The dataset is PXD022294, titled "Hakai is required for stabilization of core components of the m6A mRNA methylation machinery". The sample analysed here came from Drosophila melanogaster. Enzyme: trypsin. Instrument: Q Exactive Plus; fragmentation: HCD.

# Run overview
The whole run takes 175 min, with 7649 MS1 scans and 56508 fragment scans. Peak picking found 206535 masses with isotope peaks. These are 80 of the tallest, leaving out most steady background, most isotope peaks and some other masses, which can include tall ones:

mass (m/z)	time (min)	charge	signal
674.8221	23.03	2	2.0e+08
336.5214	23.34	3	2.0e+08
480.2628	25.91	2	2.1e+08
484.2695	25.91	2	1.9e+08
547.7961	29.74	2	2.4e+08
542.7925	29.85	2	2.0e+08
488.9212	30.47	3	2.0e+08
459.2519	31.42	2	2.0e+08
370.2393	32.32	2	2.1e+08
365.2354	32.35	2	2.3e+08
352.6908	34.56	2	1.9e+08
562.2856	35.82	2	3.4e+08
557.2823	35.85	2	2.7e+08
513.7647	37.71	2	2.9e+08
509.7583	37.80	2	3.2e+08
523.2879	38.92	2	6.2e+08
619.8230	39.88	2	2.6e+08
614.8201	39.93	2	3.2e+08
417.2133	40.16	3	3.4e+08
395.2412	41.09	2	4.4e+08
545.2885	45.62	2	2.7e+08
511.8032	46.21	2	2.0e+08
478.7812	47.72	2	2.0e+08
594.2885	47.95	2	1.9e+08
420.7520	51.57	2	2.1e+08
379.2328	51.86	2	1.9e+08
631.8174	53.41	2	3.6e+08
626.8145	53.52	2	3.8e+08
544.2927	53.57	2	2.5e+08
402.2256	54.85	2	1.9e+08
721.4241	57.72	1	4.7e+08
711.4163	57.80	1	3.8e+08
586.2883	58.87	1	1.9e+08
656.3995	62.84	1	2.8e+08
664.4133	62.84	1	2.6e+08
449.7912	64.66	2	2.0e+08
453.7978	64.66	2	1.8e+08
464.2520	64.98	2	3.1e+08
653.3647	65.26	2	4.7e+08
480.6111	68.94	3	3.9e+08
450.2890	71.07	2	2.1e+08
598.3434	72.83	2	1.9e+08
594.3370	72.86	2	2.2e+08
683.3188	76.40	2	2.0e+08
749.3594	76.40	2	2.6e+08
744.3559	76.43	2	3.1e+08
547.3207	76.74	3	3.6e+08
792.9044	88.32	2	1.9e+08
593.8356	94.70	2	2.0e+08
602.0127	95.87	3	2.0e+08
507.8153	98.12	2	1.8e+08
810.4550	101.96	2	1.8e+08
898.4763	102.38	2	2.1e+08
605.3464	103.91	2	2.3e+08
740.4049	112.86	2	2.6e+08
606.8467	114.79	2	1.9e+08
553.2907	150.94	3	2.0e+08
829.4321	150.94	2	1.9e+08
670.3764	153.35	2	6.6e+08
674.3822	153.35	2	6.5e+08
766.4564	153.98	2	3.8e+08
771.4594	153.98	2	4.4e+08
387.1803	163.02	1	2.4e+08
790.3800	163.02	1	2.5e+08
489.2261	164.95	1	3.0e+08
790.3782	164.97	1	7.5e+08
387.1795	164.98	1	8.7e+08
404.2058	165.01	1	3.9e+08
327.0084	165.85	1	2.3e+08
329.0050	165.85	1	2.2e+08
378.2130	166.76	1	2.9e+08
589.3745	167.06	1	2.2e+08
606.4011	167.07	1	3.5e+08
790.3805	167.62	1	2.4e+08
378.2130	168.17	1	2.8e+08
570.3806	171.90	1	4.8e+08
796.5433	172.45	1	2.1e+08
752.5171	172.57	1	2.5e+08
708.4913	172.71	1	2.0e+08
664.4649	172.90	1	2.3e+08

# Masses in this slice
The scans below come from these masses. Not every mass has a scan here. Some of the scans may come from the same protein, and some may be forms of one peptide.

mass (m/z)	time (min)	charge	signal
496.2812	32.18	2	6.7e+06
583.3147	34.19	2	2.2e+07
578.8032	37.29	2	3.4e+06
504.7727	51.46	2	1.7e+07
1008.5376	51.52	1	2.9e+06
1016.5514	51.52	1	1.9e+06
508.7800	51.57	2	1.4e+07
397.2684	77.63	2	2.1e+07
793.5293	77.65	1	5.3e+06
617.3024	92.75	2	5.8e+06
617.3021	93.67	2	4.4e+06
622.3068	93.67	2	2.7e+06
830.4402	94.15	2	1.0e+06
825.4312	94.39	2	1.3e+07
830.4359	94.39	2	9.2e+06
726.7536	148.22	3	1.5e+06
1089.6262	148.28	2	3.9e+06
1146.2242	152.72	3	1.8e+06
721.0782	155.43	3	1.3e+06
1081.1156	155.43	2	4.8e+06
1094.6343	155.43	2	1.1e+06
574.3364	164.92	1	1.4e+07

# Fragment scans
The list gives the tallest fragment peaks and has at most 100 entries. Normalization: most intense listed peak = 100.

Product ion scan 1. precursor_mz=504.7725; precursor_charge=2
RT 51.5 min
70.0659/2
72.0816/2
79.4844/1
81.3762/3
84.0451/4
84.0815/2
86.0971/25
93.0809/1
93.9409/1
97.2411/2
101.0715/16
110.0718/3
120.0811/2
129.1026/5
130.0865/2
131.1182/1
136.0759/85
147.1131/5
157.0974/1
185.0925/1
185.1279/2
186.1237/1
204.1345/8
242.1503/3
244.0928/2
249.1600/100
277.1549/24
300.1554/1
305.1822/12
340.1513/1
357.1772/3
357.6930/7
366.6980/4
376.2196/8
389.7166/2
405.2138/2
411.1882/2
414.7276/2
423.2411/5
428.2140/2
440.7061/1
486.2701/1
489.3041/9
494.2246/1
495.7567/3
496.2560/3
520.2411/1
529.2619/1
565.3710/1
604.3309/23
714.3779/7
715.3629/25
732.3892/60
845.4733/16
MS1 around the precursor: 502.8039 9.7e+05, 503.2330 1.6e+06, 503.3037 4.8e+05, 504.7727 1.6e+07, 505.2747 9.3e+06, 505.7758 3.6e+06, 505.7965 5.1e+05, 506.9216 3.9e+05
Annotation: 147.1131 (y1 +K), 204.1345 (y2 +G), 305.1822 (y3 +T), 376.2196 (y4 +A), 489.3041 (y5 +L), 604.3309 (y6 +D), 732.3892 (y7 +Q), 366.6980 (y7(2+)), 845.4733 (y8 +L), 423.2411 (y8(2+)), 277.1549 (b2 +YL), 405.2138 (b3 +Q), 520.2411 (b4 +D), 129.1026 (y1-18), 130.0865 (y1-17), 186.1237 (y2-18), 714.3779 (y7-18), 715.3629 (y7-17), 357.6930 (y7-18(2+)), 414.7276 (y8-17(2+)), 249.1600 (a2), 496.2560 (precursor-17(2+)), 185.1279 (int(LA)), 242.1503 (int(LQ)), 244.0928 (int(QD)), 300.1554 (int(DLA)), 357.1772 (int(LQD)), 428.2140 (int(QDLA)), 84.0451 (imm(Q-17)), 84.0815 (imm(K-17)), 86.0971 (imm(L/I)), 101.0715 (imm(Q)), 136.0759 (imm(Y))
Suggested sequence: YLQDLATGK
Confidence: confident

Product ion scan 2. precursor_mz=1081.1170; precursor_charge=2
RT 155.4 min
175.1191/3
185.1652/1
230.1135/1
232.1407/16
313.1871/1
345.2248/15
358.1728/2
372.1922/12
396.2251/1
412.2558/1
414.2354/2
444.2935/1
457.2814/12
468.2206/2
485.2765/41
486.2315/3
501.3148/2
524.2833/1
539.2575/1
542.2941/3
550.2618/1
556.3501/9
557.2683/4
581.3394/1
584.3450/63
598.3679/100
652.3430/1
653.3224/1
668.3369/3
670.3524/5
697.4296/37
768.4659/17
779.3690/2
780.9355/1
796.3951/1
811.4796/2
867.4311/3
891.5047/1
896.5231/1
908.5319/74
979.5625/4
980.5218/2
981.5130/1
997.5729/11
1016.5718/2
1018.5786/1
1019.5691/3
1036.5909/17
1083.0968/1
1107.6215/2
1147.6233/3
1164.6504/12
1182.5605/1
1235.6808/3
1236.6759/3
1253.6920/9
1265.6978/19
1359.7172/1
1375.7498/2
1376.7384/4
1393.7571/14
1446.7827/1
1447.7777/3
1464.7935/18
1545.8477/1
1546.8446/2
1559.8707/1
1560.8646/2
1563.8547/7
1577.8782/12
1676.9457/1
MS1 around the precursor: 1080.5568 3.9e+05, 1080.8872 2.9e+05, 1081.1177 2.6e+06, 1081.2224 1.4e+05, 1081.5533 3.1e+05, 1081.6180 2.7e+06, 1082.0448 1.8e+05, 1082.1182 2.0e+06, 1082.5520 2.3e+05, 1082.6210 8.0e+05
Annotation: 175.1191 (y1 +R), 232.1407 (y2 +G), 345.2248 (y3 +L), 444.2935 (y4 +V), 501.3148 (y5 +G), 598.3679 (y6 +P), 811.4796 (y8 +NV), 908.5319 (y9 +P), 1036.5909 (y10 +Q), 1164.6504 (y11 +Q), 1265.6978 (y12 +T), 1393.7571 (y13 +Q), 1577.8782 (y15 +LA), 1676.9457 (y16 +V), 372.1922 (b3 +(pyro)-QLF), 485.2765 (b4 +L), 584.3450 (b5 +V), 697.4296 (b6 +L), 768.4659 (b7 +A), 896.5231 (b8 +Q), 997.5729 (b9 +T), 1253.6920 (b11 +QQ), 1464.7935 (b13 +PN), 1563.8547 (b14 +V), 581.3394 (y6-17), 891.5047 (y9-17), 1019.5691 (y10-17), 1147.6233 (y11-17), 1375.7498 (y13-18), 1376.7384 (y13-17), 1559.8707 (y15-18), 1560.8646 (y15-17), 780.9355 (y15-17(2+)), 979.5625 (b9-18), 1107.6215 (b10-18), 1235.6808 (b11-18), 1446.7827 (b13-18), 1545.8477 (b14-18), 457.2814 (a4), 556.3501 (a5), 230.1135 (int(QT)), 313.1871 (int(LAQ)), 358.1728 (int(QTQ)), 412.2558 (int(VLAQ)), 414.2354 (int(LAQT)), 468.2206 (int(QQPN)), 486.2315 (int(QTQQ)), 1236.6759 (b11-18 iso1), 1546.8446 (b14-18 iso1)
Suggested sequence: (pyro)-QLFLVLAQTQQPNVPGVLGR
Confidence: confident

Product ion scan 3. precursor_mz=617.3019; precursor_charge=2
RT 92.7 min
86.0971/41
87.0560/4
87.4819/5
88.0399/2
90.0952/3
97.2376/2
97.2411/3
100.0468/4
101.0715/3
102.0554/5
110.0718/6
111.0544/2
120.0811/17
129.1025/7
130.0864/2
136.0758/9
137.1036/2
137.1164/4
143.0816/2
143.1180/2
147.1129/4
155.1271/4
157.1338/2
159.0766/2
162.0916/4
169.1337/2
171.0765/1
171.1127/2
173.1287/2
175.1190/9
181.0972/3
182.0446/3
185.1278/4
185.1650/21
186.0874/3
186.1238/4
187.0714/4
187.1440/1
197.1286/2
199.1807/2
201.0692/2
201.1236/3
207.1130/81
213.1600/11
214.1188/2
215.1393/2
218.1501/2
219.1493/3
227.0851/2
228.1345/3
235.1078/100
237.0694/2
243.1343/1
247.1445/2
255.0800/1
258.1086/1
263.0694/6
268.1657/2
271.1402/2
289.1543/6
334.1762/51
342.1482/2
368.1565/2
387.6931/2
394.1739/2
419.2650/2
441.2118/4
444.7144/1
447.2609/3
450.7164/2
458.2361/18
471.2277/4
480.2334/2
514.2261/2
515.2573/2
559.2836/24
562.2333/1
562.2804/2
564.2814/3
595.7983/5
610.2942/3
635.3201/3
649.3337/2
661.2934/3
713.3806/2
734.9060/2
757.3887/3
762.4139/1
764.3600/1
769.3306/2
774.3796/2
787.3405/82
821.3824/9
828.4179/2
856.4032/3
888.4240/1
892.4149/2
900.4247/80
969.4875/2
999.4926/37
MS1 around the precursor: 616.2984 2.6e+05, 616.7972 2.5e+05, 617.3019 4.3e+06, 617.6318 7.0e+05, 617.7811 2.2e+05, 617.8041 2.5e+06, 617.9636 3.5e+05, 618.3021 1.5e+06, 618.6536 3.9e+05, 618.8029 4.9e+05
Annotation: 175.1190 (y1 +R), 458.2361 (y4 +PGE), 559.2836 (y5 +T), 787.3405 (y6 +C(nem)), 394.1739 (y6(2+)), 900.4247 (y7 +I), 450.7164 (y7(2+)), 999.4926 (y8 +V), 235.1078 (b2 +SF), 334.1762 (b3 +V), 447.2609 (b4 +I), 441.2118 (y4-17), 271.1402 (y5-18(2+)), 769.3306 (y6-18), 207.1130 (a2), 419.2650 (a4), 159.0766 (int(GE-28)), 185.1650 (int(VI-28)), 187.0714 (int(GE)), 213.1600 (int(VI)), 219.1493 (int(FV-28)), 247.1445 (int(FV)), 342.1482 (int(IC(nem))), 86.0971 (imm(L/I)), 102.0554 (imm(E)), 120.0811 (imm(F))
Suggested sequence: SFVIC(nem)TPGER
Confidence: confident

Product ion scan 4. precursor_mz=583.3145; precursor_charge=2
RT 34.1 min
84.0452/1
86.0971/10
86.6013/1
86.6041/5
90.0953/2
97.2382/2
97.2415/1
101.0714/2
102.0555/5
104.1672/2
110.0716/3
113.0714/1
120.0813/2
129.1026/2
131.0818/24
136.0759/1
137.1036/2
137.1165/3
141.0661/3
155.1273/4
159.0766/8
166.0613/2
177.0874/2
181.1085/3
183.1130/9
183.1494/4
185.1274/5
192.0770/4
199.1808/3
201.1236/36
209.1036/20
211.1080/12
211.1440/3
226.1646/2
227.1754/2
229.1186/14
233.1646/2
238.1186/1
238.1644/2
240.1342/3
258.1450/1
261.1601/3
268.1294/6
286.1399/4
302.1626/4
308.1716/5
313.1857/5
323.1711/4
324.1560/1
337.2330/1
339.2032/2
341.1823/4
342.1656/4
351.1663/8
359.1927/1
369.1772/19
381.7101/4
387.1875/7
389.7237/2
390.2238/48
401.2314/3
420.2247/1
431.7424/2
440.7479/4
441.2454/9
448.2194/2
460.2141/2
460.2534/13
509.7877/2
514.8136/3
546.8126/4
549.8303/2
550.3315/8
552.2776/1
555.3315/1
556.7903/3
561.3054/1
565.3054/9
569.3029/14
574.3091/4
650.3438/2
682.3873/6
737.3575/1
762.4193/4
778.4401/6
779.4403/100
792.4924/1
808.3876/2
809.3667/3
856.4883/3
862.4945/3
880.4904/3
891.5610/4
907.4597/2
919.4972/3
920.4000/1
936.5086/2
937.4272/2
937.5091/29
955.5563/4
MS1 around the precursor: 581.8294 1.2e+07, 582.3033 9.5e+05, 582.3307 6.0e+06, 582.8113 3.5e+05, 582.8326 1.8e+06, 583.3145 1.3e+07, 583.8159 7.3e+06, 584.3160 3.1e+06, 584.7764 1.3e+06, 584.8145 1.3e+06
Annotation: 185.1274 (y1 +R(+10)), 313.1857 (y2 +Q), 441.2454 (y3 +Q), 569.3029 (y4 +Q), 682.3873 (y5 +L), 779.4403 (y6 +P), 390.2238 (y6(2+)), 880.4904 (y7 +T), 440.7479 (y7(2+)), 937.5091 (y8 +G), 229.1186 (b2 +EV), 286.1399 (b3 +G), 387.1875 (b4 +T), 552.2776 (y4-17), 762.4193 (y6-17), 381.7101 (y6-17(2+)), 431.7424 (y7-18(2+)), 919.4972 (y8-18), 460.2534 (y8-18(2+)), 509.7877 (y9-18(2+)), 211.1080 (b2-18), 268.1294 (b3-18), 369.1772 (b4-18), 102.0555 (a1), 201.1236 (a2), 258.1450 (a3), 359.1927 (a4), 574.3091 (precursor-18(2+)), 131.0818 (int(GT-28)), 141.0661 (int(GT-18)), 159.0766 (int(GT)), 183.1494 (int(PL-28)), 211.1440 (int(PL)), 339.2032 (int(PLQ)), 84.0452 (imm(E-18)), 86.0971 (imm(L/I)), 101.0714 (imm(Q))
Suggested sequence: EVGTPLQQQR(+10)
Confidence: confident

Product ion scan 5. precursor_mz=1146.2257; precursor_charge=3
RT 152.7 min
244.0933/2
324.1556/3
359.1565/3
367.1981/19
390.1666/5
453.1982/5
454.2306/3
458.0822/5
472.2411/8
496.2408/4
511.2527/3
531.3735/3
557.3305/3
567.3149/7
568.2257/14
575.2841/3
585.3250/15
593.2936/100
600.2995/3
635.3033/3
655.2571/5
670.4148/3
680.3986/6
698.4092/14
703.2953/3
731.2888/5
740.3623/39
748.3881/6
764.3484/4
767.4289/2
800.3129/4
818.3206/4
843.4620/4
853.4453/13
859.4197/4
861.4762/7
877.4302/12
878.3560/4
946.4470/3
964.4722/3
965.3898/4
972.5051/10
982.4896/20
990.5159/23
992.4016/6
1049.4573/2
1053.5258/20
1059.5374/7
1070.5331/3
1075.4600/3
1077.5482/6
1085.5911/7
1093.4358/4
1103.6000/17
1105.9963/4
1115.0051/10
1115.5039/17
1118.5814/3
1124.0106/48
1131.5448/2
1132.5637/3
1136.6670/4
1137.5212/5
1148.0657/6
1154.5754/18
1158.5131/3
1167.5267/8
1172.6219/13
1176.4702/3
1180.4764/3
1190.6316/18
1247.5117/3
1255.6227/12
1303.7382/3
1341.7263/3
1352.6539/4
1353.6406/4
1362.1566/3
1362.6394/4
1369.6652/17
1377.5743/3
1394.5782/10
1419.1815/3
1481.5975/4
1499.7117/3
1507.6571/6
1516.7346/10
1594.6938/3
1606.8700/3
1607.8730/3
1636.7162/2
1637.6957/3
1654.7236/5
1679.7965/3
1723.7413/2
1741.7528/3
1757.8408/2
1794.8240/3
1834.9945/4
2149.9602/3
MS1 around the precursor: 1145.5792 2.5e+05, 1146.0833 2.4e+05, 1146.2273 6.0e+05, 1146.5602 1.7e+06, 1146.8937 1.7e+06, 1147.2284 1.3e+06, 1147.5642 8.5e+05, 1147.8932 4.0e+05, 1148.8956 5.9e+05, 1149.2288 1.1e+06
Annotation: 367.1981 (y3 +YGK), 496.2408 (y4 +E), 593.2936 (y5 +P), 740.3623 (y6 +F), 853.4453 (y7 +L), 982.4896 (y8 +E), 1053.5258 (y9 +A), 1154.5754 (y10 +T), 1255.6227 (y11 +T), 1369.6652 (y12 +N), 1516.7346 (y13 +F), 1679.7965 (y14 +Y), 1794.8240 (y15 +D), 2149.9602 (y18 +PEE), 1124.0106 (y19(2+) +P), 1167.5267 (y20(2+) +S), 585.3250 (b6), 698.4092 (b7 +I), 861.4762 (b8 +Y), 990.5159 (b9 +E), 1103.6000 (b10 +I), 1190.6316 (b11 +S), 1757.8408 (b16), 575.2841 (y5-18), 964.4722 (y8-18), 1499.7117 (y13-17), 1115.0051 (y19-18(2+)), 1115.5039 (y19-17(2+)), 1158.5131 (y20-18(2+)), 567.3149 (b6-18), 680.3986 (b7-18), 843.4620 (b8-18), 972.5051 (b9-18), 1085.5911 (b10-18), 1172.6219 (b11-18), 557.3305 (a6), 670.4148 (a7), 324.1556 (int(PPE)), 359.1565 (int(GTEA)), 390.1666 (int(PEY)), 453.1982 (int(PPEE)), 568.2257 (int(PPEED)), 731.2888 (int(PPEEDY))
Suggested sequence: LIGTEAIYEISPPEEDYFNTTAELFPEYGK
Confidence: confident

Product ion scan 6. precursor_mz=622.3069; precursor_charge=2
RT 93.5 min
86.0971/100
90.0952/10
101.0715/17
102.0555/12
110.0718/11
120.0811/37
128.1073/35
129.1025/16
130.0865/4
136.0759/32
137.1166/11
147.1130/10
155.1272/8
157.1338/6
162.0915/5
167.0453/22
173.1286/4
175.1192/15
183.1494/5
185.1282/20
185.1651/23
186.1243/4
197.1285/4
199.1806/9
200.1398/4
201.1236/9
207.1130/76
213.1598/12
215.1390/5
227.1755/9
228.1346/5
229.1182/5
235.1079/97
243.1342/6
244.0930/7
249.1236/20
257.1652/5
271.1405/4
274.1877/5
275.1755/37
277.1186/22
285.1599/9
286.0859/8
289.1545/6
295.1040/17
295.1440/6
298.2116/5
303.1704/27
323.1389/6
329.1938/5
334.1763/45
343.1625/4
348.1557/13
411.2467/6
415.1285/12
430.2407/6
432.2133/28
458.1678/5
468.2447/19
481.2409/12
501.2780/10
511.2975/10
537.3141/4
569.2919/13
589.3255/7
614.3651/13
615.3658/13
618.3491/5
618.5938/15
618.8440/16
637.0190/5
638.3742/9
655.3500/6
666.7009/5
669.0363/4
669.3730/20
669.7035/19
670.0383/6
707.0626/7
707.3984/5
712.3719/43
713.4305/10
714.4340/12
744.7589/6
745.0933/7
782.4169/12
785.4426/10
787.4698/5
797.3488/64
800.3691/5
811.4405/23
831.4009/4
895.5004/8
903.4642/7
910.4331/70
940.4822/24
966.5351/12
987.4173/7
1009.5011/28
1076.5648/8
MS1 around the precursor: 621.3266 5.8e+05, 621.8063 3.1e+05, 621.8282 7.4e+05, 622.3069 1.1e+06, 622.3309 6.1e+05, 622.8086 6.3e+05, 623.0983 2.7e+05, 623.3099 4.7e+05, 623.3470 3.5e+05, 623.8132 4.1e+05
Relative to scan 3, the neutral mass is about 10.01 Da heavier. Shared peaks include scan 3's b2 and b3. Shifted by that mass: scan 3's y1 to 185.1282, y4 to 468.2447, y5 to 569.2919, y6 to 797.3488, y7 to 910.4331.
Annotation: 185.1282 (y1 +R(+10)), 468.2447 (y4 +PGE), 569.2919 (y5 +T), 797.3488 (y6 +C(nem)), 910.4331 (y7 +I), 1009.5011 (y8 +V), 235.1079 (b2 +SF), 334.1763 (b3 +V), 207.1130 (a2), 86.0971 (imm(L/I)), 102.0555 (imm(E)), 120.0811 (imm(F))
Suggested sequence: SFVIC(nem)TPGER(+10)
Confidence: confident

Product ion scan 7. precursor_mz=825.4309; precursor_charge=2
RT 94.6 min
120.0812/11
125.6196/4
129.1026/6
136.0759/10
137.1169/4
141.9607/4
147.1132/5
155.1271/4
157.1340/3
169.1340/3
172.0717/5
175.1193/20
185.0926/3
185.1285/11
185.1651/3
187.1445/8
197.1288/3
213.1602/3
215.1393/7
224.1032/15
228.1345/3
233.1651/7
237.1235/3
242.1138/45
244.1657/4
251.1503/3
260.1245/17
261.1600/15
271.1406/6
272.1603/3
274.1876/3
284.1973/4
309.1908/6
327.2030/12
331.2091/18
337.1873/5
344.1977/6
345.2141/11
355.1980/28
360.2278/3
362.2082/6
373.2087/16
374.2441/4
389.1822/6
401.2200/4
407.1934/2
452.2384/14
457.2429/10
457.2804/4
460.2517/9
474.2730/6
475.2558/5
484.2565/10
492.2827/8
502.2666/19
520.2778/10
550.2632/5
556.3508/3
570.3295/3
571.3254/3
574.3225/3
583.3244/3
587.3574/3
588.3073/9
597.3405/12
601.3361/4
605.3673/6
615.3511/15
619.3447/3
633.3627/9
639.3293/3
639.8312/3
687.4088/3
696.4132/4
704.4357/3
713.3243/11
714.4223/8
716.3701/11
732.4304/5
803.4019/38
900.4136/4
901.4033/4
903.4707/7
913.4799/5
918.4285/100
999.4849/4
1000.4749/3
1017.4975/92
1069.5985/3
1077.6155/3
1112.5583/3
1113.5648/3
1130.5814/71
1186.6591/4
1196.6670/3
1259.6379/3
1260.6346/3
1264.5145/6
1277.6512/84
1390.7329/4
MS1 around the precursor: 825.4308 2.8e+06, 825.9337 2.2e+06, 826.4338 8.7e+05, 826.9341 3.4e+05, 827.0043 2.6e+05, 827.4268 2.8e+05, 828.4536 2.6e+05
Annotation: 175.1193 (y1 +R), 274.1876 (y2 +V), 331.2091 (y3 +G), 460.2517 (y4 +E), 588.3073 (y5 +Q), 716.3701 (y6 +Q), 803.4019 (y7 +S), 918.4285 (y8 +D), 1017.4975 (y9 +V), 1130.5814 (y10 +L), 1277.6512 (y11 +F), 639.3293 (y11(2+)), 1390.7329 (y12 +I), 260.1245 (b3 +GTT), 373.2087 (b4 +I), 520.2778 (b5 +F), 633.3627 (b6 +L), 732.4304 (b7 +V), 900.4136 (y8-18), 901.4033 (y8-17), 999.4849 (y9-18), 1000.4749 (y9-17), 1113.5648 (y10-17), 1259.6379 (y11-18), 1260.6346 (y11-17), 242.1138 (b3-18), 355.1980 (b4-18), 502.2666 (b5-18), 615.3511 (b6-18), 714.4223 (b7-18), 345.2141 (a4), 492.2827 (a5), 605.3673 (a6), 704.4357 (a7), 185.1651 (int(LV-28)), 187.1445 (int(TI-28)), 197.1288 (int(TI-18)), 213.1602 (int(LV)), 215.1393 (int(TI)), 233.1651 (int(IF-28)), 261.1600 (int(IF)), 344.1977 (int(TIF-18)), 360.2278 (int(FLV)), 362.2082 (int(TIF)), 374.2441 (int(IFL)), 475.2558 (int(FLVD)), 120.0812 (imm(F)), 639.8312 (y11(2+) iso1)
Suggested sequence: GTTIFLVDSQQEGVR
Confidence: confident

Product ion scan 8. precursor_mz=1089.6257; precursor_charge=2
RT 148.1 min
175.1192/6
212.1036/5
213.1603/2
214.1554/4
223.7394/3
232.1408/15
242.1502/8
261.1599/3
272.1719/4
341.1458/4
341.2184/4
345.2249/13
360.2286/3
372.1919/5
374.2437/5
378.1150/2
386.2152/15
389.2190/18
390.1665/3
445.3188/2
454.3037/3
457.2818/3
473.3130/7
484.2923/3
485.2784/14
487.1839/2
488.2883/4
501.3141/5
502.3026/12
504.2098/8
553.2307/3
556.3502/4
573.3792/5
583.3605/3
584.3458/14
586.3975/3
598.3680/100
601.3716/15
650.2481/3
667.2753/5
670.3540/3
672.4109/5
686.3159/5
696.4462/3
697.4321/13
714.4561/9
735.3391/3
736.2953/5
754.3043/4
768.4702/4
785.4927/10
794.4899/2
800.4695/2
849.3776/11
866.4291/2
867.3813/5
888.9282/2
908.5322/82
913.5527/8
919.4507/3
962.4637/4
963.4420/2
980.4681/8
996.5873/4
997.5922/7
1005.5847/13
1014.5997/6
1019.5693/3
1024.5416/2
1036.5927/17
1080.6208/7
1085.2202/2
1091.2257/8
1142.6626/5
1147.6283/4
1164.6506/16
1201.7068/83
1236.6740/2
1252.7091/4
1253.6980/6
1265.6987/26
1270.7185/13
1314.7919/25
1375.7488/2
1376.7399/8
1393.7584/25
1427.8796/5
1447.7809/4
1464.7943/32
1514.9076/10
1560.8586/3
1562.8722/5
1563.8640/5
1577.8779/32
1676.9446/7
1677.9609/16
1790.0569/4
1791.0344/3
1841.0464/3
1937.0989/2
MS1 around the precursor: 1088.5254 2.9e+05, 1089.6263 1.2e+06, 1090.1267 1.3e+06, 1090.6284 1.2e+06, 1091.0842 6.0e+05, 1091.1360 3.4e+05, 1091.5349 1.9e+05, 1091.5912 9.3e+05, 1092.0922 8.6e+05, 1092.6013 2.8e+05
Relative to scan 2, this peptide measures about 17.02 Da heavier. Recurring here: scan 2's y6, y9, y10, y11, y12, y13, y15 and y16. Shifted by that mass: scan 2's b3 to 389.2190, b4 to 502.3026, b5 to 601.3716, b6 to 714.4561, b7 to 785.4927.
Annotation: 175.1192 (y1 +R), 232.1408 (y2 +G), 345.2249 (y3 +L), 501.3141 (y5 +GV), 598.3680 (y6 +P), 697.4321 (y7 +V), 908.5322 (y9 +PN), 1036.5927 (y10 +Q), 1164.6506 (y11 +Q), 1265.6987 (y12 +T), 1393.7584 (y13 +Q), 1464.7943 (y14 +A), 1577.8779 (y15 +L), 1676.9446 (y16 +V), 1937.0989 (y18 +FL), 242.1502 (b2 +QL), 389.2190 (b3 +F), 502.3026 (b4 +L), 601.3716 (b5 +V), 714.4561 (b6 +L), 785.4927 (b7 +A), 913.5527 (b8 +Q), 1014.5997 (b9 +T), 1142.6626 (b10 +Q), 1270.7185 (b11 +Q), 1019.5693 (y10-17), 1147.6283 (y11-17), 1375.7488 (y13-18), 1376.7399 (y13-17), 1560.8586 (y15-17), 372.1919 (b3-17), 484.2923 (b4-18), 485.2784 (b4-17), 583.3605 (b5-18), 584.3458 (b5-17), 696.4462 (b6-18), 768.4702 (b7-17), 996.5873 (b9-18), 1252.7091 (b11-18), 1253.6980 (b11-17), 1562.8722 (b14-18), 1563.8640 (b14-17), 214.1554 (a2), 573.3792 (a5), 1080.6208 (precursor-18(2+)), 212.1036 (int(PN)), 213.1603 (int(LV)), 261.1599 (int(LF)), 360.2286 (int(FLV)), 374.2437 (int(LFL)), 473.3130 (int(LFLV))
Suggested sequence: QLFLVLAQTQQPNVPGVLGR
Confidence: confident

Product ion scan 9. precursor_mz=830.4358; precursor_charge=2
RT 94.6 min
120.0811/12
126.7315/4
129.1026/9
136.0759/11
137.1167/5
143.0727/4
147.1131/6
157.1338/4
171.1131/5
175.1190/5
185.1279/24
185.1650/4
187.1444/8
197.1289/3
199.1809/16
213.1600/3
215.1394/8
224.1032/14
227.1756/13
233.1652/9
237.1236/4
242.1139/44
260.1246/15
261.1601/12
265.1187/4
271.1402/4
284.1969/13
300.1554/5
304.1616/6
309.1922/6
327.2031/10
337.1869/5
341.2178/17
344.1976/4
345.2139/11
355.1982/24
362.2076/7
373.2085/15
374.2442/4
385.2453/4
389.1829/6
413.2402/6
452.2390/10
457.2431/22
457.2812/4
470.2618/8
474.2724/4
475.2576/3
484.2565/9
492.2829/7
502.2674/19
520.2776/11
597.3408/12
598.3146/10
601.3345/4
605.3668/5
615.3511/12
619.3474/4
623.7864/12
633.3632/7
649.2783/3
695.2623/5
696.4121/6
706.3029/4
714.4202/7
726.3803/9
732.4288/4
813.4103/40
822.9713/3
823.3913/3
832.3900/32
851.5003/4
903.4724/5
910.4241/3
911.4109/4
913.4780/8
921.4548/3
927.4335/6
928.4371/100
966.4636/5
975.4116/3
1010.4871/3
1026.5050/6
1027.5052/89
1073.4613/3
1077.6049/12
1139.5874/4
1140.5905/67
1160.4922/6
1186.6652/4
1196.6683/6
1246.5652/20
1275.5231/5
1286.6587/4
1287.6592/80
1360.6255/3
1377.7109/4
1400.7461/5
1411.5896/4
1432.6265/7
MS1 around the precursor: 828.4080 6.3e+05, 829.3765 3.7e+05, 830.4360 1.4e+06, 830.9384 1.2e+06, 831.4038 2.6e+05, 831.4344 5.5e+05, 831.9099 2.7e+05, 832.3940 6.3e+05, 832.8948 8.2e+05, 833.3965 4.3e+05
Relative to scan 7, this peptide measures about 10.01 Da heavier. Recurring here: that scan's b3, b4, b5, b6 and b7. Moved by the same mass: that scan's y1 to 185.1279, y2 to 284.1969, y3 to 341.2178, y4 to 470.2618, y5 to 598.3146.
Annotation: 185.1279 (y1 +R(+10)), 284.1969 (y2 +V), 341.2178 (y3 +G), 470.2618 (y4 +E), 598.3146 (y5 +Q), 726.3803 (y6 +Q), 813.4103 (y7 +S), 928.4371 (y8 +D), 1027.5052 (y9 +V), 1140.5905 (y10 +L), 1287.6592 (y11 +F), 1400.7461 (y12 +I), 260.1246 (b3 +GTT), 373.2085 (b4 +I), 520.2776 (b5 +F), 633.3632 (b6 +L), 732.4288 (b7 +V), 910.4241 (y8-18), 911.4109 (y8-17), 1010.4871 (y9-17), 242.1139 (b3-18), 355.1982 (b4-18), 502.2674 (b5-18), 615.3511 (b6-18), 714.4202 (b7-18), 345.2139 (a4), 492.2829 (a5), 605.3668 (a6), 185.1650 (int(LV-28)), 187.1444 (int(TI-28)), 197.1289 (int(TI-18)), 213.1600 (int(LV)), 215.1394 (int(TI)), 233.1652 (int(IF-28)), 261.1601 (int(IF)), 344.1976 (int(TIF-18)), 362.2076 (int(TIF)), 374.2442 (int(IFL)), 475.2576 (int(FLVD)), 120.0811 (imm(F))
Suggested sequence: GTTIFLVDSQQEGVR(+10)
Confidence: confident

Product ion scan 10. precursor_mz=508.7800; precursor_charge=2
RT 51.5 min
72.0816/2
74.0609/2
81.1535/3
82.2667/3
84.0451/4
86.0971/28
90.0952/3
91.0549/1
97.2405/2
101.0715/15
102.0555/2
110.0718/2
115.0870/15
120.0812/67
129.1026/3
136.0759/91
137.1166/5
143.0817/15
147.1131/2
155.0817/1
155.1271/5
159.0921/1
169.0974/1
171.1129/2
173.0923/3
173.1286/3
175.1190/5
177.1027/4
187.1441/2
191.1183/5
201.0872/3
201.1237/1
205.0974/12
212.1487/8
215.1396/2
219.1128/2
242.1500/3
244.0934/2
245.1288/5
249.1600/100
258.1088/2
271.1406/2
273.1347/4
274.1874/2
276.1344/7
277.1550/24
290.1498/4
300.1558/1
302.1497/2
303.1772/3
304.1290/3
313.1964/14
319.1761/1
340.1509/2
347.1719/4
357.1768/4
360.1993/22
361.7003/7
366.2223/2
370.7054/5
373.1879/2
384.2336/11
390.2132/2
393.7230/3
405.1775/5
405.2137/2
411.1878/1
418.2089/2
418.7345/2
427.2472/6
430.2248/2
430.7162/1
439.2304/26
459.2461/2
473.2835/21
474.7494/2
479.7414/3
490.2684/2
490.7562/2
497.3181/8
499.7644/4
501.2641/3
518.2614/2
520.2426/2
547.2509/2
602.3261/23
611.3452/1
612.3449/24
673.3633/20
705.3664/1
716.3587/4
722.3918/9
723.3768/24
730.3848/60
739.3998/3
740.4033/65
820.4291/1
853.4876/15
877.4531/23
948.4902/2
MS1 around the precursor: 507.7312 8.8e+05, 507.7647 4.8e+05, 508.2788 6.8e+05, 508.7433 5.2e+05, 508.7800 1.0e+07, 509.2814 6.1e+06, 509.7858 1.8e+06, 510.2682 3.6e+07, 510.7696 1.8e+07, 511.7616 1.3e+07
Compared with scan 1, the neutral mass is about 8.01 Da heavier. Shared peaks include scan 1's b2, b3 and b4. Moved by the same mass: scan 1's y1 to 155.1271, y2 to 212.1487, y3 to 313.1964, y4 to 384.2336, y5 to 497.3181.
Annotation: 155.1271 (y1 +K(+8)), 212.1487 (y2 +G), 313.1964 (y3 +T), 384.2336 (y4 +A), 497.3181 (y5 +L), 249.1600 (y5(2+)), 612.3449 (y6 +D), 740.4033 (y7 +Q), 370.7054 (y7(2+)), 853.4876 (y8 +L), 427.2472 (y8(2+)), 277.1550 (b2 +YL), 405.2137 (b3 +Q), 520.2426 (b4 +D), 137.1166 (y1-18), 366.2223 (y4-18), 722.3918 (y7-18), 723.3768 (y7-17), 361.7003 (y7-18(2+)), 418.7345 (y8-17(2+)), 155.0817 (int(AT-18)), 173.0923 (int(AT)), 242.1500 (int(LQ)), 244.0934 (int(QD)), 300.1558 (int(DLA)), 357.1768 (int(LQD)), 74.0609 (imm(T)), 84.0451 (imm(Q-17)), 86.0971 (imm(L/I)), 101.0715 (imm(Q)), 136.0759 (imm(Y))
Suggested sequence: YLQDLATGK(+8)
Confidence: confident

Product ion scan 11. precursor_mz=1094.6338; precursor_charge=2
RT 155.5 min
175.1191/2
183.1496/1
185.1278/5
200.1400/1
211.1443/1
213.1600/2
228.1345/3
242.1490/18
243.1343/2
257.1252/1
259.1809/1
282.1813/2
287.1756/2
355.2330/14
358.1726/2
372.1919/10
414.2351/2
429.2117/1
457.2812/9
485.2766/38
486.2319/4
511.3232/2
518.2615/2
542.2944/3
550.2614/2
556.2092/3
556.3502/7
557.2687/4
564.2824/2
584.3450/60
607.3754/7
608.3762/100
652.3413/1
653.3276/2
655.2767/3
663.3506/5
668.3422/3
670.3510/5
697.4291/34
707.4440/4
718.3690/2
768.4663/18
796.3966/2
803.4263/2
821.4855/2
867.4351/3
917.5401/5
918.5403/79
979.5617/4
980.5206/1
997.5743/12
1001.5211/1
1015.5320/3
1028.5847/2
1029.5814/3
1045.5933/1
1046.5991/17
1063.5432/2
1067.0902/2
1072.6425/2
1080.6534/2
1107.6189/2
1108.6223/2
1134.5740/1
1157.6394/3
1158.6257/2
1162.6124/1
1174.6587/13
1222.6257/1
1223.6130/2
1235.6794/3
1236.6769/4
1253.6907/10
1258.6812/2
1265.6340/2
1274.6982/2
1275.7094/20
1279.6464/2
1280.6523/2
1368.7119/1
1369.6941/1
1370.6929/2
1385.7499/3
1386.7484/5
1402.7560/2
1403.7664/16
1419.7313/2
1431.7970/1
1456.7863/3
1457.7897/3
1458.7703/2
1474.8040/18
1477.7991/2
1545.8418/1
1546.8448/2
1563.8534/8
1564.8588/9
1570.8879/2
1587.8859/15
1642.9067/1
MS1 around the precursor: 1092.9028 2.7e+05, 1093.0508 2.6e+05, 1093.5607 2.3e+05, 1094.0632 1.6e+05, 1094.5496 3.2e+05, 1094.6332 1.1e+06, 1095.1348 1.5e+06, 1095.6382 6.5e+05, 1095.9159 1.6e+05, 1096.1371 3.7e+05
Relative to scan 8, this peptide measures about 10.02 Da heavier. The peaks in common include scan 8's b2. Shifted by that mass: that scan's y3 to 355.2330, y5 to 511.3232, y6 to 608.3762, y7 to 707.4440, y9 to 918.5403.
Annotation: 185.1278 (y1 +R(+10)), 355.2330 (y3 +LG), 511.3232 (y5 +GV), 608.3762 (y6 +P), 707.4440 (y7 +V), 821.4855 (y8 +N), 918.5403 (y9 +P), 1046.5991 (y10 +Q), 1174.6587 (y11 +Q), 1275.7094 (y12 +T), 1403.7664 (y13 +Q), 1474.8040 (y14 +A), 1587.8859 (y15 +L), 242.1490 (b2 +QL), 1029.5814 (y10-17), 1157.6394 (y11-17), 1258.6812 (y12-17), 1385.7499 (y13-18), 1386.7484 (y13-17), 1456.7863 (y14-18), 372.1919 (b3-17), 485.2766 (b4-17), 584.3450 (b5-17), 697.4291 (b6-17), 768.4663 (b7-17), 997.5743 (b9-17), 1253.6907 (b11-17), 1563.8534 (b14-17), 213.1600 (int(LV)), 257.1252 (int(QQ)), 358.1726 (int(QTQ)), 414.2351 (int(LAQT)), 429.2117 (int(AQTQ)), 486.2319 (int(QTQQ)), 1457.7897 (y14-18 iso1), 1564.8588 (b14-17 iso1)
Suggested sequence: QLFLVLAQTQQPNVPGVLGR(+10)
Confidence: confident

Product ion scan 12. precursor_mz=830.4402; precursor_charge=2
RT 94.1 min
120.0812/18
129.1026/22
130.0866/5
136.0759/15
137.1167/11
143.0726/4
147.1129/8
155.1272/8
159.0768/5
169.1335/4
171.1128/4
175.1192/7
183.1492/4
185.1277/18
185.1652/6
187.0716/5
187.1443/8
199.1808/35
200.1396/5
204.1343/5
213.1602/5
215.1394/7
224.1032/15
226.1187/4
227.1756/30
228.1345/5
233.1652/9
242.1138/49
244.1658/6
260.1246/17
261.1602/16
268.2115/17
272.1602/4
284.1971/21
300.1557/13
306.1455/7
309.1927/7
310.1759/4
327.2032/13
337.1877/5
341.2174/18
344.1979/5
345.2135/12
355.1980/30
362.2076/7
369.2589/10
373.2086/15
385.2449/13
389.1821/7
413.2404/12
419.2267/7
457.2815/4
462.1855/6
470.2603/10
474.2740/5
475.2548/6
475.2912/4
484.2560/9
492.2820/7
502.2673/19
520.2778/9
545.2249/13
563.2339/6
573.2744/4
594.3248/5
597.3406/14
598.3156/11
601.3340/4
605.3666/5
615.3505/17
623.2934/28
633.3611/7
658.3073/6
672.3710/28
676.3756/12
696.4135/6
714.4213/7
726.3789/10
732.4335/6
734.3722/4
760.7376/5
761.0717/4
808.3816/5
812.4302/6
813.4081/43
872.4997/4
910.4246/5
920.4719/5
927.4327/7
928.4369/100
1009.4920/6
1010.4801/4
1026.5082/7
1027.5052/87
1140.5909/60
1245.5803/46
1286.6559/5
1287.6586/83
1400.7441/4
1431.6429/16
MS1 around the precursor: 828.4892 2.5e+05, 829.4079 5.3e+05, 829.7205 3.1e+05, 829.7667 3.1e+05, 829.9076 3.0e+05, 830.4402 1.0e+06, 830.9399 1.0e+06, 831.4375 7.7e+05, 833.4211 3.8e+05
Same precursor as scan 9 and at about the same time. Shared peaks include that scan's y5, y6, y7, y8, y9, y10, y11 and y12.
Annotation: 185.1277 (y1 +R(+10)), 284.1971 (y2 +V), 341.2174 (y3 +G), 470.2603 (y4 +E), 598.3156 (y5 +Q), 726.3789 (y6 +Q), 813.4081 (y7 +S), 928.4369 (y8 +D), 1027.5052 (y9 +V), 1140.5909 (y10 +L), 1287.6586 (y11 +F), 1400.7441 (y12 +I), 159.0768 (b2 +GT), 260.1246 (b3 +T), 373.2086 (b4 +I), 520.2778 (b5 +F), 633.3611 (b6 +L), 732.4335 (b7 +V), 910.4246 (y8-18), 1009.4920 (y9-18), 1010.4801 (y9-17), 242.1138 (b3-18), 355.1980 (b4-18), 502.2673 (b5-18), 615.3505 (b6-18), 714.4213 (b7-18), 345.2135 (a4), 492.2820 (a5), 605.3666 (a6), 185.1652 (int(LV-28)), 187.0716 (int(EG)), 187.1443 (int(TI-28)), 213.1602 (int(LV)), 215.1394 (int(TI)), 233.1652 (int(IF-28)), 261.1602 (int(IF)), 344.1979 (int(TIF-18)), 362.2076 (int(TIF)), 475.2548 (int(FLVD)), 475.2912 (int(TIFL)), 120.0812 (imm(F))
Suggested sequence: GTTIFLVDSQQEGVR(+10)
Confidence: probable

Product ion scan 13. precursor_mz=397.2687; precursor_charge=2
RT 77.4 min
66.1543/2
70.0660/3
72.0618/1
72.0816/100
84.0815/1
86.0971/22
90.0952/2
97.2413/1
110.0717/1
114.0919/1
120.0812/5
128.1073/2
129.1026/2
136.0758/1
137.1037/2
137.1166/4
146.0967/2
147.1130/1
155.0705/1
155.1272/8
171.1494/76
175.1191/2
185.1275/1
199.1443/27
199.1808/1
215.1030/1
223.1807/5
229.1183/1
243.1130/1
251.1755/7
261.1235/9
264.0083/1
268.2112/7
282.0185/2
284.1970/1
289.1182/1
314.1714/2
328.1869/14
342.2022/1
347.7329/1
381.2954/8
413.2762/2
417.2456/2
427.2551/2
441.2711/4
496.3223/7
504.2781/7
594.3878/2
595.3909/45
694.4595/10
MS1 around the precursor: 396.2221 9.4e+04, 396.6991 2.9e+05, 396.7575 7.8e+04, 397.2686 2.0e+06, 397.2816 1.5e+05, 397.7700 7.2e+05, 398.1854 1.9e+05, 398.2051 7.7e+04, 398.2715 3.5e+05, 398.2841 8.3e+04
Annotation: 155.1272 (y1 +K(+8)), 268.2112 (y2 +L), 381.2954 (y3 +L), 496.3223 (y4 +D), 595.3909 (y5 +V), 694.4595 (y6 +V), 347.7329 (y6(2+)), 199.1443 (b2 +VV), 137.1166 (y1-18), 171.1494 (a2), 215.1030 (int(VD)), 229.1183 (int(DL)), 314.1714 (int(VVD)), 328.1869 (int(VDL)), 342.2022 (int(DLL)), 427.2551 (int(VVDL)), 441.2711 (int(VDLL)), 72.0816 (imm(V)), 86.0971 (imm(L/I))
Suggested sequence: VVVDLLK(+8)
Confidence: confident

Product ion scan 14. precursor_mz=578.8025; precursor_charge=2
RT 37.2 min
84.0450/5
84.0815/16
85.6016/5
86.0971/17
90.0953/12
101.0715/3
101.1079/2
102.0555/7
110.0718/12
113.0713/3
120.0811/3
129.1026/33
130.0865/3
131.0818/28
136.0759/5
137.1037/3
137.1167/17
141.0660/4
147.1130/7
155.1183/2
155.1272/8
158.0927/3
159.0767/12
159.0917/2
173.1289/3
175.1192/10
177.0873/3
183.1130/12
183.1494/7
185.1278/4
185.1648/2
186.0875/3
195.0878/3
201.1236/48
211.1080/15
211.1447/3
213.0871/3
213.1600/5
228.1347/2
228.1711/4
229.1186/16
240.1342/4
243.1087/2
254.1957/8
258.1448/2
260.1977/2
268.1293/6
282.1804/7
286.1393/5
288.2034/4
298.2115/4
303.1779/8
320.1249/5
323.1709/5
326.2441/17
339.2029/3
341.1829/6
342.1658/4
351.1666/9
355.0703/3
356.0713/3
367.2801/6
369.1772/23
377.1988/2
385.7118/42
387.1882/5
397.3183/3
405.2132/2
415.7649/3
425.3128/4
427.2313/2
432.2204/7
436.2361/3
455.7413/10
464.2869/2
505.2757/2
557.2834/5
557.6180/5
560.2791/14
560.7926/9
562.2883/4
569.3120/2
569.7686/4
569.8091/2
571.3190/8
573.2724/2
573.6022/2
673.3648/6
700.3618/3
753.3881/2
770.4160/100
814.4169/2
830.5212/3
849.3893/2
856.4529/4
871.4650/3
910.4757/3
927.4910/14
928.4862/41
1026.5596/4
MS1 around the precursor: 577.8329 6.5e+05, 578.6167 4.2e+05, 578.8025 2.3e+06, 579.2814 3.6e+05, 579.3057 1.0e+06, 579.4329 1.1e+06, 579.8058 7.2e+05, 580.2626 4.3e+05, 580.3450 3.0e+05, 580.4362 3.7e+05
Against scan 4, the neutral mass is about 9.02 Da lighter. Recurring here: scan 4's b2, b3 and b4. Shifted by that mass, divided by the ion's charge: that scan's y3 to 432.2204, y4 to 560.2791, y5 to 673.3648, y6 to 770.4160, y6(2+) to 385.7118.
Annotation: 175.1192 (y1 +R), 303.1779 (y2 +Q), 432.2204 (y3 +Q(deam)), 560.2791 (y4 +Q), 673.3648 (y5 +L), 770.4160 (y6 +P), 385.7118 (y6(2+)), 871.4650 (y7 +T), 436.2361 (y7(2+)), 928.4862 (y8 +G), 229.1186 (b2 +EV), 286.1393 (b3 +G), 387.1882 (b4 +T), 158.0927 (y1-17), 753.3881 (y6-17), 377.1988 (y6-17(2+)), 427.2313 (y7-18(2+)), 910.4757 (y8-18), 455.7413 (y8-18(2+)), 505.2757 (y9-18(2+)), 211.1080 (b2-18), 268.1293 (b3-18), 369.1772 (b4-18), 102.0555 (a1), 201.1236 (a2), 258.1448 (a3), 131.0818 (int(GT-28)), 141.0660 (int(GT-18)), 159.0767 (int(GT)), 183.1494 (int(PL-28)), 211.1447 (int(PL)), 339.2029 (int(PLQ)), 84.0450 (imm(E-18)), 86.0971 (imm(L/I)), 101.0715 (imm(Q))
Suggested sequence: EVGTPLQQ(deam)QR
Confidence: probable

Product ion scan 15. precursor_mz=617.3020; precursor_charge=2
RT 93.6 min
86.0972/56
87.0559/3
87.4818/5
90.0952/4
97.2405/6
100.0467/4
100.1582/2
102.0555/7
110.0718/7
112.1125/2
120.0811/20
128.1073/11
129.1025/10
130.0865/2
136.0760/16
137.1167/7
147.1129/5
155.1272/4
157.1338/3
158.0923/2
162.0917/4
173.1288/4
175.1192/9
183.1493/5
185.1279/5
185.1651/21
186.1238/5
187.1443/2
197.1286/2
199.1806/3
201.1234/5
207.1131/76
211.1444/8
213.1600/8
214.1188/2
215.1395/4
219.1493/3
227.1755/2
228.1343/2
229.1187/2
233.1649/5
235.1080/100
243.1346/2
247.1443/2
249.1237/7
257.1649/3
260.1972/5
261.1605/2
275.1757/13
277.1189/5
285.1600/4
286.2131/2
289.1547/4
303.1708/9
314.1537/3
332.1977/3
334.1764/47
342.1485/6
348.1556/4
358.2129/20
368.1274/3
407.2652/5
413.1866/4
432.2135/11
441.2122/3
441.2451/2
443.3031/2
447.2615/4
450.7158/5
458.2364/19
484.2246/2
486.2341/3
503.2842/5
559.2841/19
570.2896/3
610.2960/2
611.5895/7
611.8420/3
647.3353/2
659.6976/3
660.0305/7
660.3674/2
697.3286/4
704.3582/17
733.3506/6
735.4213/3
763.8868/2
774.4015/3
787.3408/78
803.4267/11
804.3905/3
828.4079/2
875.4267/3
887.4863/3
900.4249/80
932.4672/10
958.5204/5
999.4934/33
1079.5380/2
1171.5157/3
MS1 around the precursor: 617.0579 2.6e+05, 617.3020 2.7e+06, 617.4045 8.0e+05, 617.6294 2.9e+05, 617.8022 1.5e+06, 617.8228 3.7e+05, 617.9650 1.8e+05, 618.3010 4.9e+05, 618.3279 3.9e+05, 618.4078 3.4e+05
The same precursor as scan 3. Recurring here: that scan's b4, y1, y4, y5, y6, y7, y7(2+) and y8.
Annotation: 175.1192 (y1 +R), 458.2364 (y4 +PGE), 559.2841 (y5 +T), 787.3408 (y6 +C(nem)), 900.4249 (y7 +I), 450.7158 (y7(2+)), 999.4934 (y8 +V), 235.1080 (b2 +SF), 334.1764 (b3 +V), 447.2615 (b4 +I), 158.0923 (y1-17), 441.2122 (y4-17), 207.1131 (a2), 185.1651 (int(VI-28)), 213.1600 (int(VI)), 219.1493 (int(FV-28)), 247.1443 (int(FV)), 314.1537 (int(IC(nem)-28)), 342.1485 (int(IC(nem))), 86.0972 (imm(L/I)), 102.0555 (imm(E)), 120.0811 (imm(F))
Suggested sequence: SFVIC(nem)TPGER
Confidence: confident

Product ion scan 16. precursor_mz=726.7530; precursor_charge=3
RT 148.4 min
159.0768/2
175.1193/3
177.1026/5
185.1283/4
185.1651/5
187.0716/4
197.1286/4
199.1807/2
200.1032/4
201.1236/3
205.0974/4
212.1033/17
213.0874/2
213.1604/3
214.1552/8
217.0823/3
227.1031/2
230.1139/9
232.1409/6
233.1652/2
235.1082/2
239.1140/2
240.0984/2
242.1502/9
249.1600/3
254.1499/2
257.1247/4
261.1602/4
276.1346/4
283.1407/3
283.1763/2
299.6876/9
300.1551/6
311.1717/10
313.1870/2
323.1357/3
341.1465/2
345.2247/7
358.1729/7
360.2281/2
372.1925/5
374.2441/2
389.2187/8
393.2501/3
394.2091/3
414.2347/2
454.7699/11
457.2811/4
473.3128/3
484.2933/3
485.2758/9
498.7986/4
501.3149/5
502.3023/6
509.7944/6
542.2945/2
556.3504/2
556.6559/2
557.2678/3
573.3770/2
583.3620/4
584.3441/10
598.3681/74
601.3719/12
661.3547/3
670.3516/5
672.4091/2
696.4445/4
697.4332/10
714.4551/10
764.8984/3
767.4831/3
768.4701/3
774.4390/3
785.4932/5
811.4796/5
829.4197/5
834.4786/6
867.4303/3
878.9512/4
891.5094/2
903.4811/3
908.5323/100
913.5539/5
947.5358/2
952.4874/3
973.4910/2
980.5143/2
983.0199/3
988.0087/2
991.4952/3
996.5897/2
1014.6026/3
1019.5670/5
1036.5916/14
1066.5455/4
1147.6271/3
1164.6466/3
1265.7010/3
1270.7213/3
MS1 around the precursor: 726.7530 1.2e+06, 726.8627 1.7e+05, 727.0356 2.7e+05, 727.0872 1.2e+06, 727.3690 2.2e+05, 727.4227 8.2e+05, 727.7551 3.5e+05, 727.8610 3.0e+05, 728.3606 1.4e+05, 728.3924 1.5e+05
The same neutral mass as scan 8, at another charge and at about the same time. The peaks in common include that scan's y3, y5, y6, y7, y9, y10, y11 and y12.
Annotation: 175.1193 (y1 +R), 232.1409 (y2 +G), 345.2247 (y3 +L), 501.3149 (y5 +GV), 598.3681 (y6 +P), 299.6876 (y6(2+)), 697.4332 (y7 +V), 811.4796 (y8 +N), 908.5323 (y9 +P), 454.7699 (y9(2+)), 1036.5916 (y10 +Q), 1164.6466 (y11 +Q), 1265.7010 (y12 +T), 242.1502 (b2 +QL), 389.2187 (b3 +F), 502.3023 (b4 +L), 601.3719 (b5 +V), 714.4551 (b6 +L), 785.4932 (b7 +A), 913.5539 (b8 +Q), 1014.6026 (b9 +T), 1270.7213 (b11 +QQ), 891.5094 (y9-17), 1019.5670 (y10-17), 1147.6271 (y11-17), 372.1925 (b3-17), 484.2933 (b4-18), 485.2758 (b4-17), 583.3620 (b5-18), 584.3441 (b5-17), 696.4445 (b6-18), 767.4831 (b7-18), 768.4701 (b7-17), 996.5897 (b9-18), 214.1552 (a2), 573.3770 (a5), 185.1283 (int(LA)), 185.1651 (int(LV-28)), 197.1286 (int(VP)), 200.1032 (int(AQ)), 212.1033 (int(PN)), 213.1604 (int(LV)), 230.1139 (int(QT)), 233.1652 (int(LF-28)), 254.1499 (int(VPG)), 257.1247 (int(QQ)), 261.1602 (int(LF)), 311.1717 (int(PNV)), 313.1870 (int(LAQ)), 358.1729 (int(QTQ)), 360.2281 (int(FLV)), 374.2441 (int(LFL)), 414.2347 (int(LAQT)), 473.3128 (int(LFLV))
Suggested sequence: QLFLVLAQTQQPNVPGVLGR
Confidence: confident

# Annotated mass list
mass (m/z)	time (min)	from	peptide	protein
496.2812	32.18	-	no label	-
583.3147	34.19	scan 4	EVGTPLQQQR(+10)	Egm
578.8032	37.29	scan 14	EVGTPLQQ(deam)QR	Egm
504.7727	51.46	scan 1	YLQDLATGK	Egm
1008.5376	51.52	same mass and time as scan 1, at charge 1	YLQDLATGK	Egm
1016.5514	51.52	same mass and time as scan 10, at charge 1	YLQDLATGK(+8)	Egm
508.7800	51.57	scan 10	YLQDLATGK(+8)	Egm
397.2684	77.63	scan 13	VVVDLLK(+8)	Egm
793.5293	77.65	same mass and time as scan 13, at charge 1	VVVDLLK(+8)	Egm
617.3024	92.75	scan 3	SFVIC(nem)TPGER	Egm
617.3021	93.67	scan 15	SFVIC(nem)TPGER	Egm
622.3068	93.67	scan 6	SFVIC(nem)TPGER(+10)	Egm
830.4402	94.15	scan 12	GTTIFLVDSQQEGVR(+10)	Egm
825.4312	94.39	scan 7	GTTIFLVDSQQEGVR	Egm
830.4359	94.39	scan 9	GTTIFLVDSQQEGVR(+10)	Egm
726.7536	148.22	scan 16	QLFLVLAQTQQPNVPGVLGR	Egm
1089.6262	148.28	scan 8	QLFLVLAQTQQPNVPGVLGR	Egm
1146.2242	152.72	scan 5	LIGTEAIYEISPPEEDYFNTTAELFPEYGK	Egm
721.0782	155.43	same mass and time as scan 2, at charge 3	(pyro)-QLFLVLAQTQQPNVPGVLGR	Egm
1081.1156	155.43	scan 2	(pyro)-QLFLVLAQTQQPNVPGVLGR	Egm
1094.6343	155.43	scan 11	QLFLVLAQTQQPNVPGVLGR(+10)	Egm
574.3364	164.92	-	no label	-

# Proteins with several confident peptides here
- Scans 1, 2, 3, 4, 5, 6, 7, 8, 9, 10, 11, 12, 13, 14, 15 and 16: 7 peptides of Complex I assembly factor Egm, mitochondrial (Egm, Q5U117). These scans cover residues 168-223 and 231-275 of its 639 residues.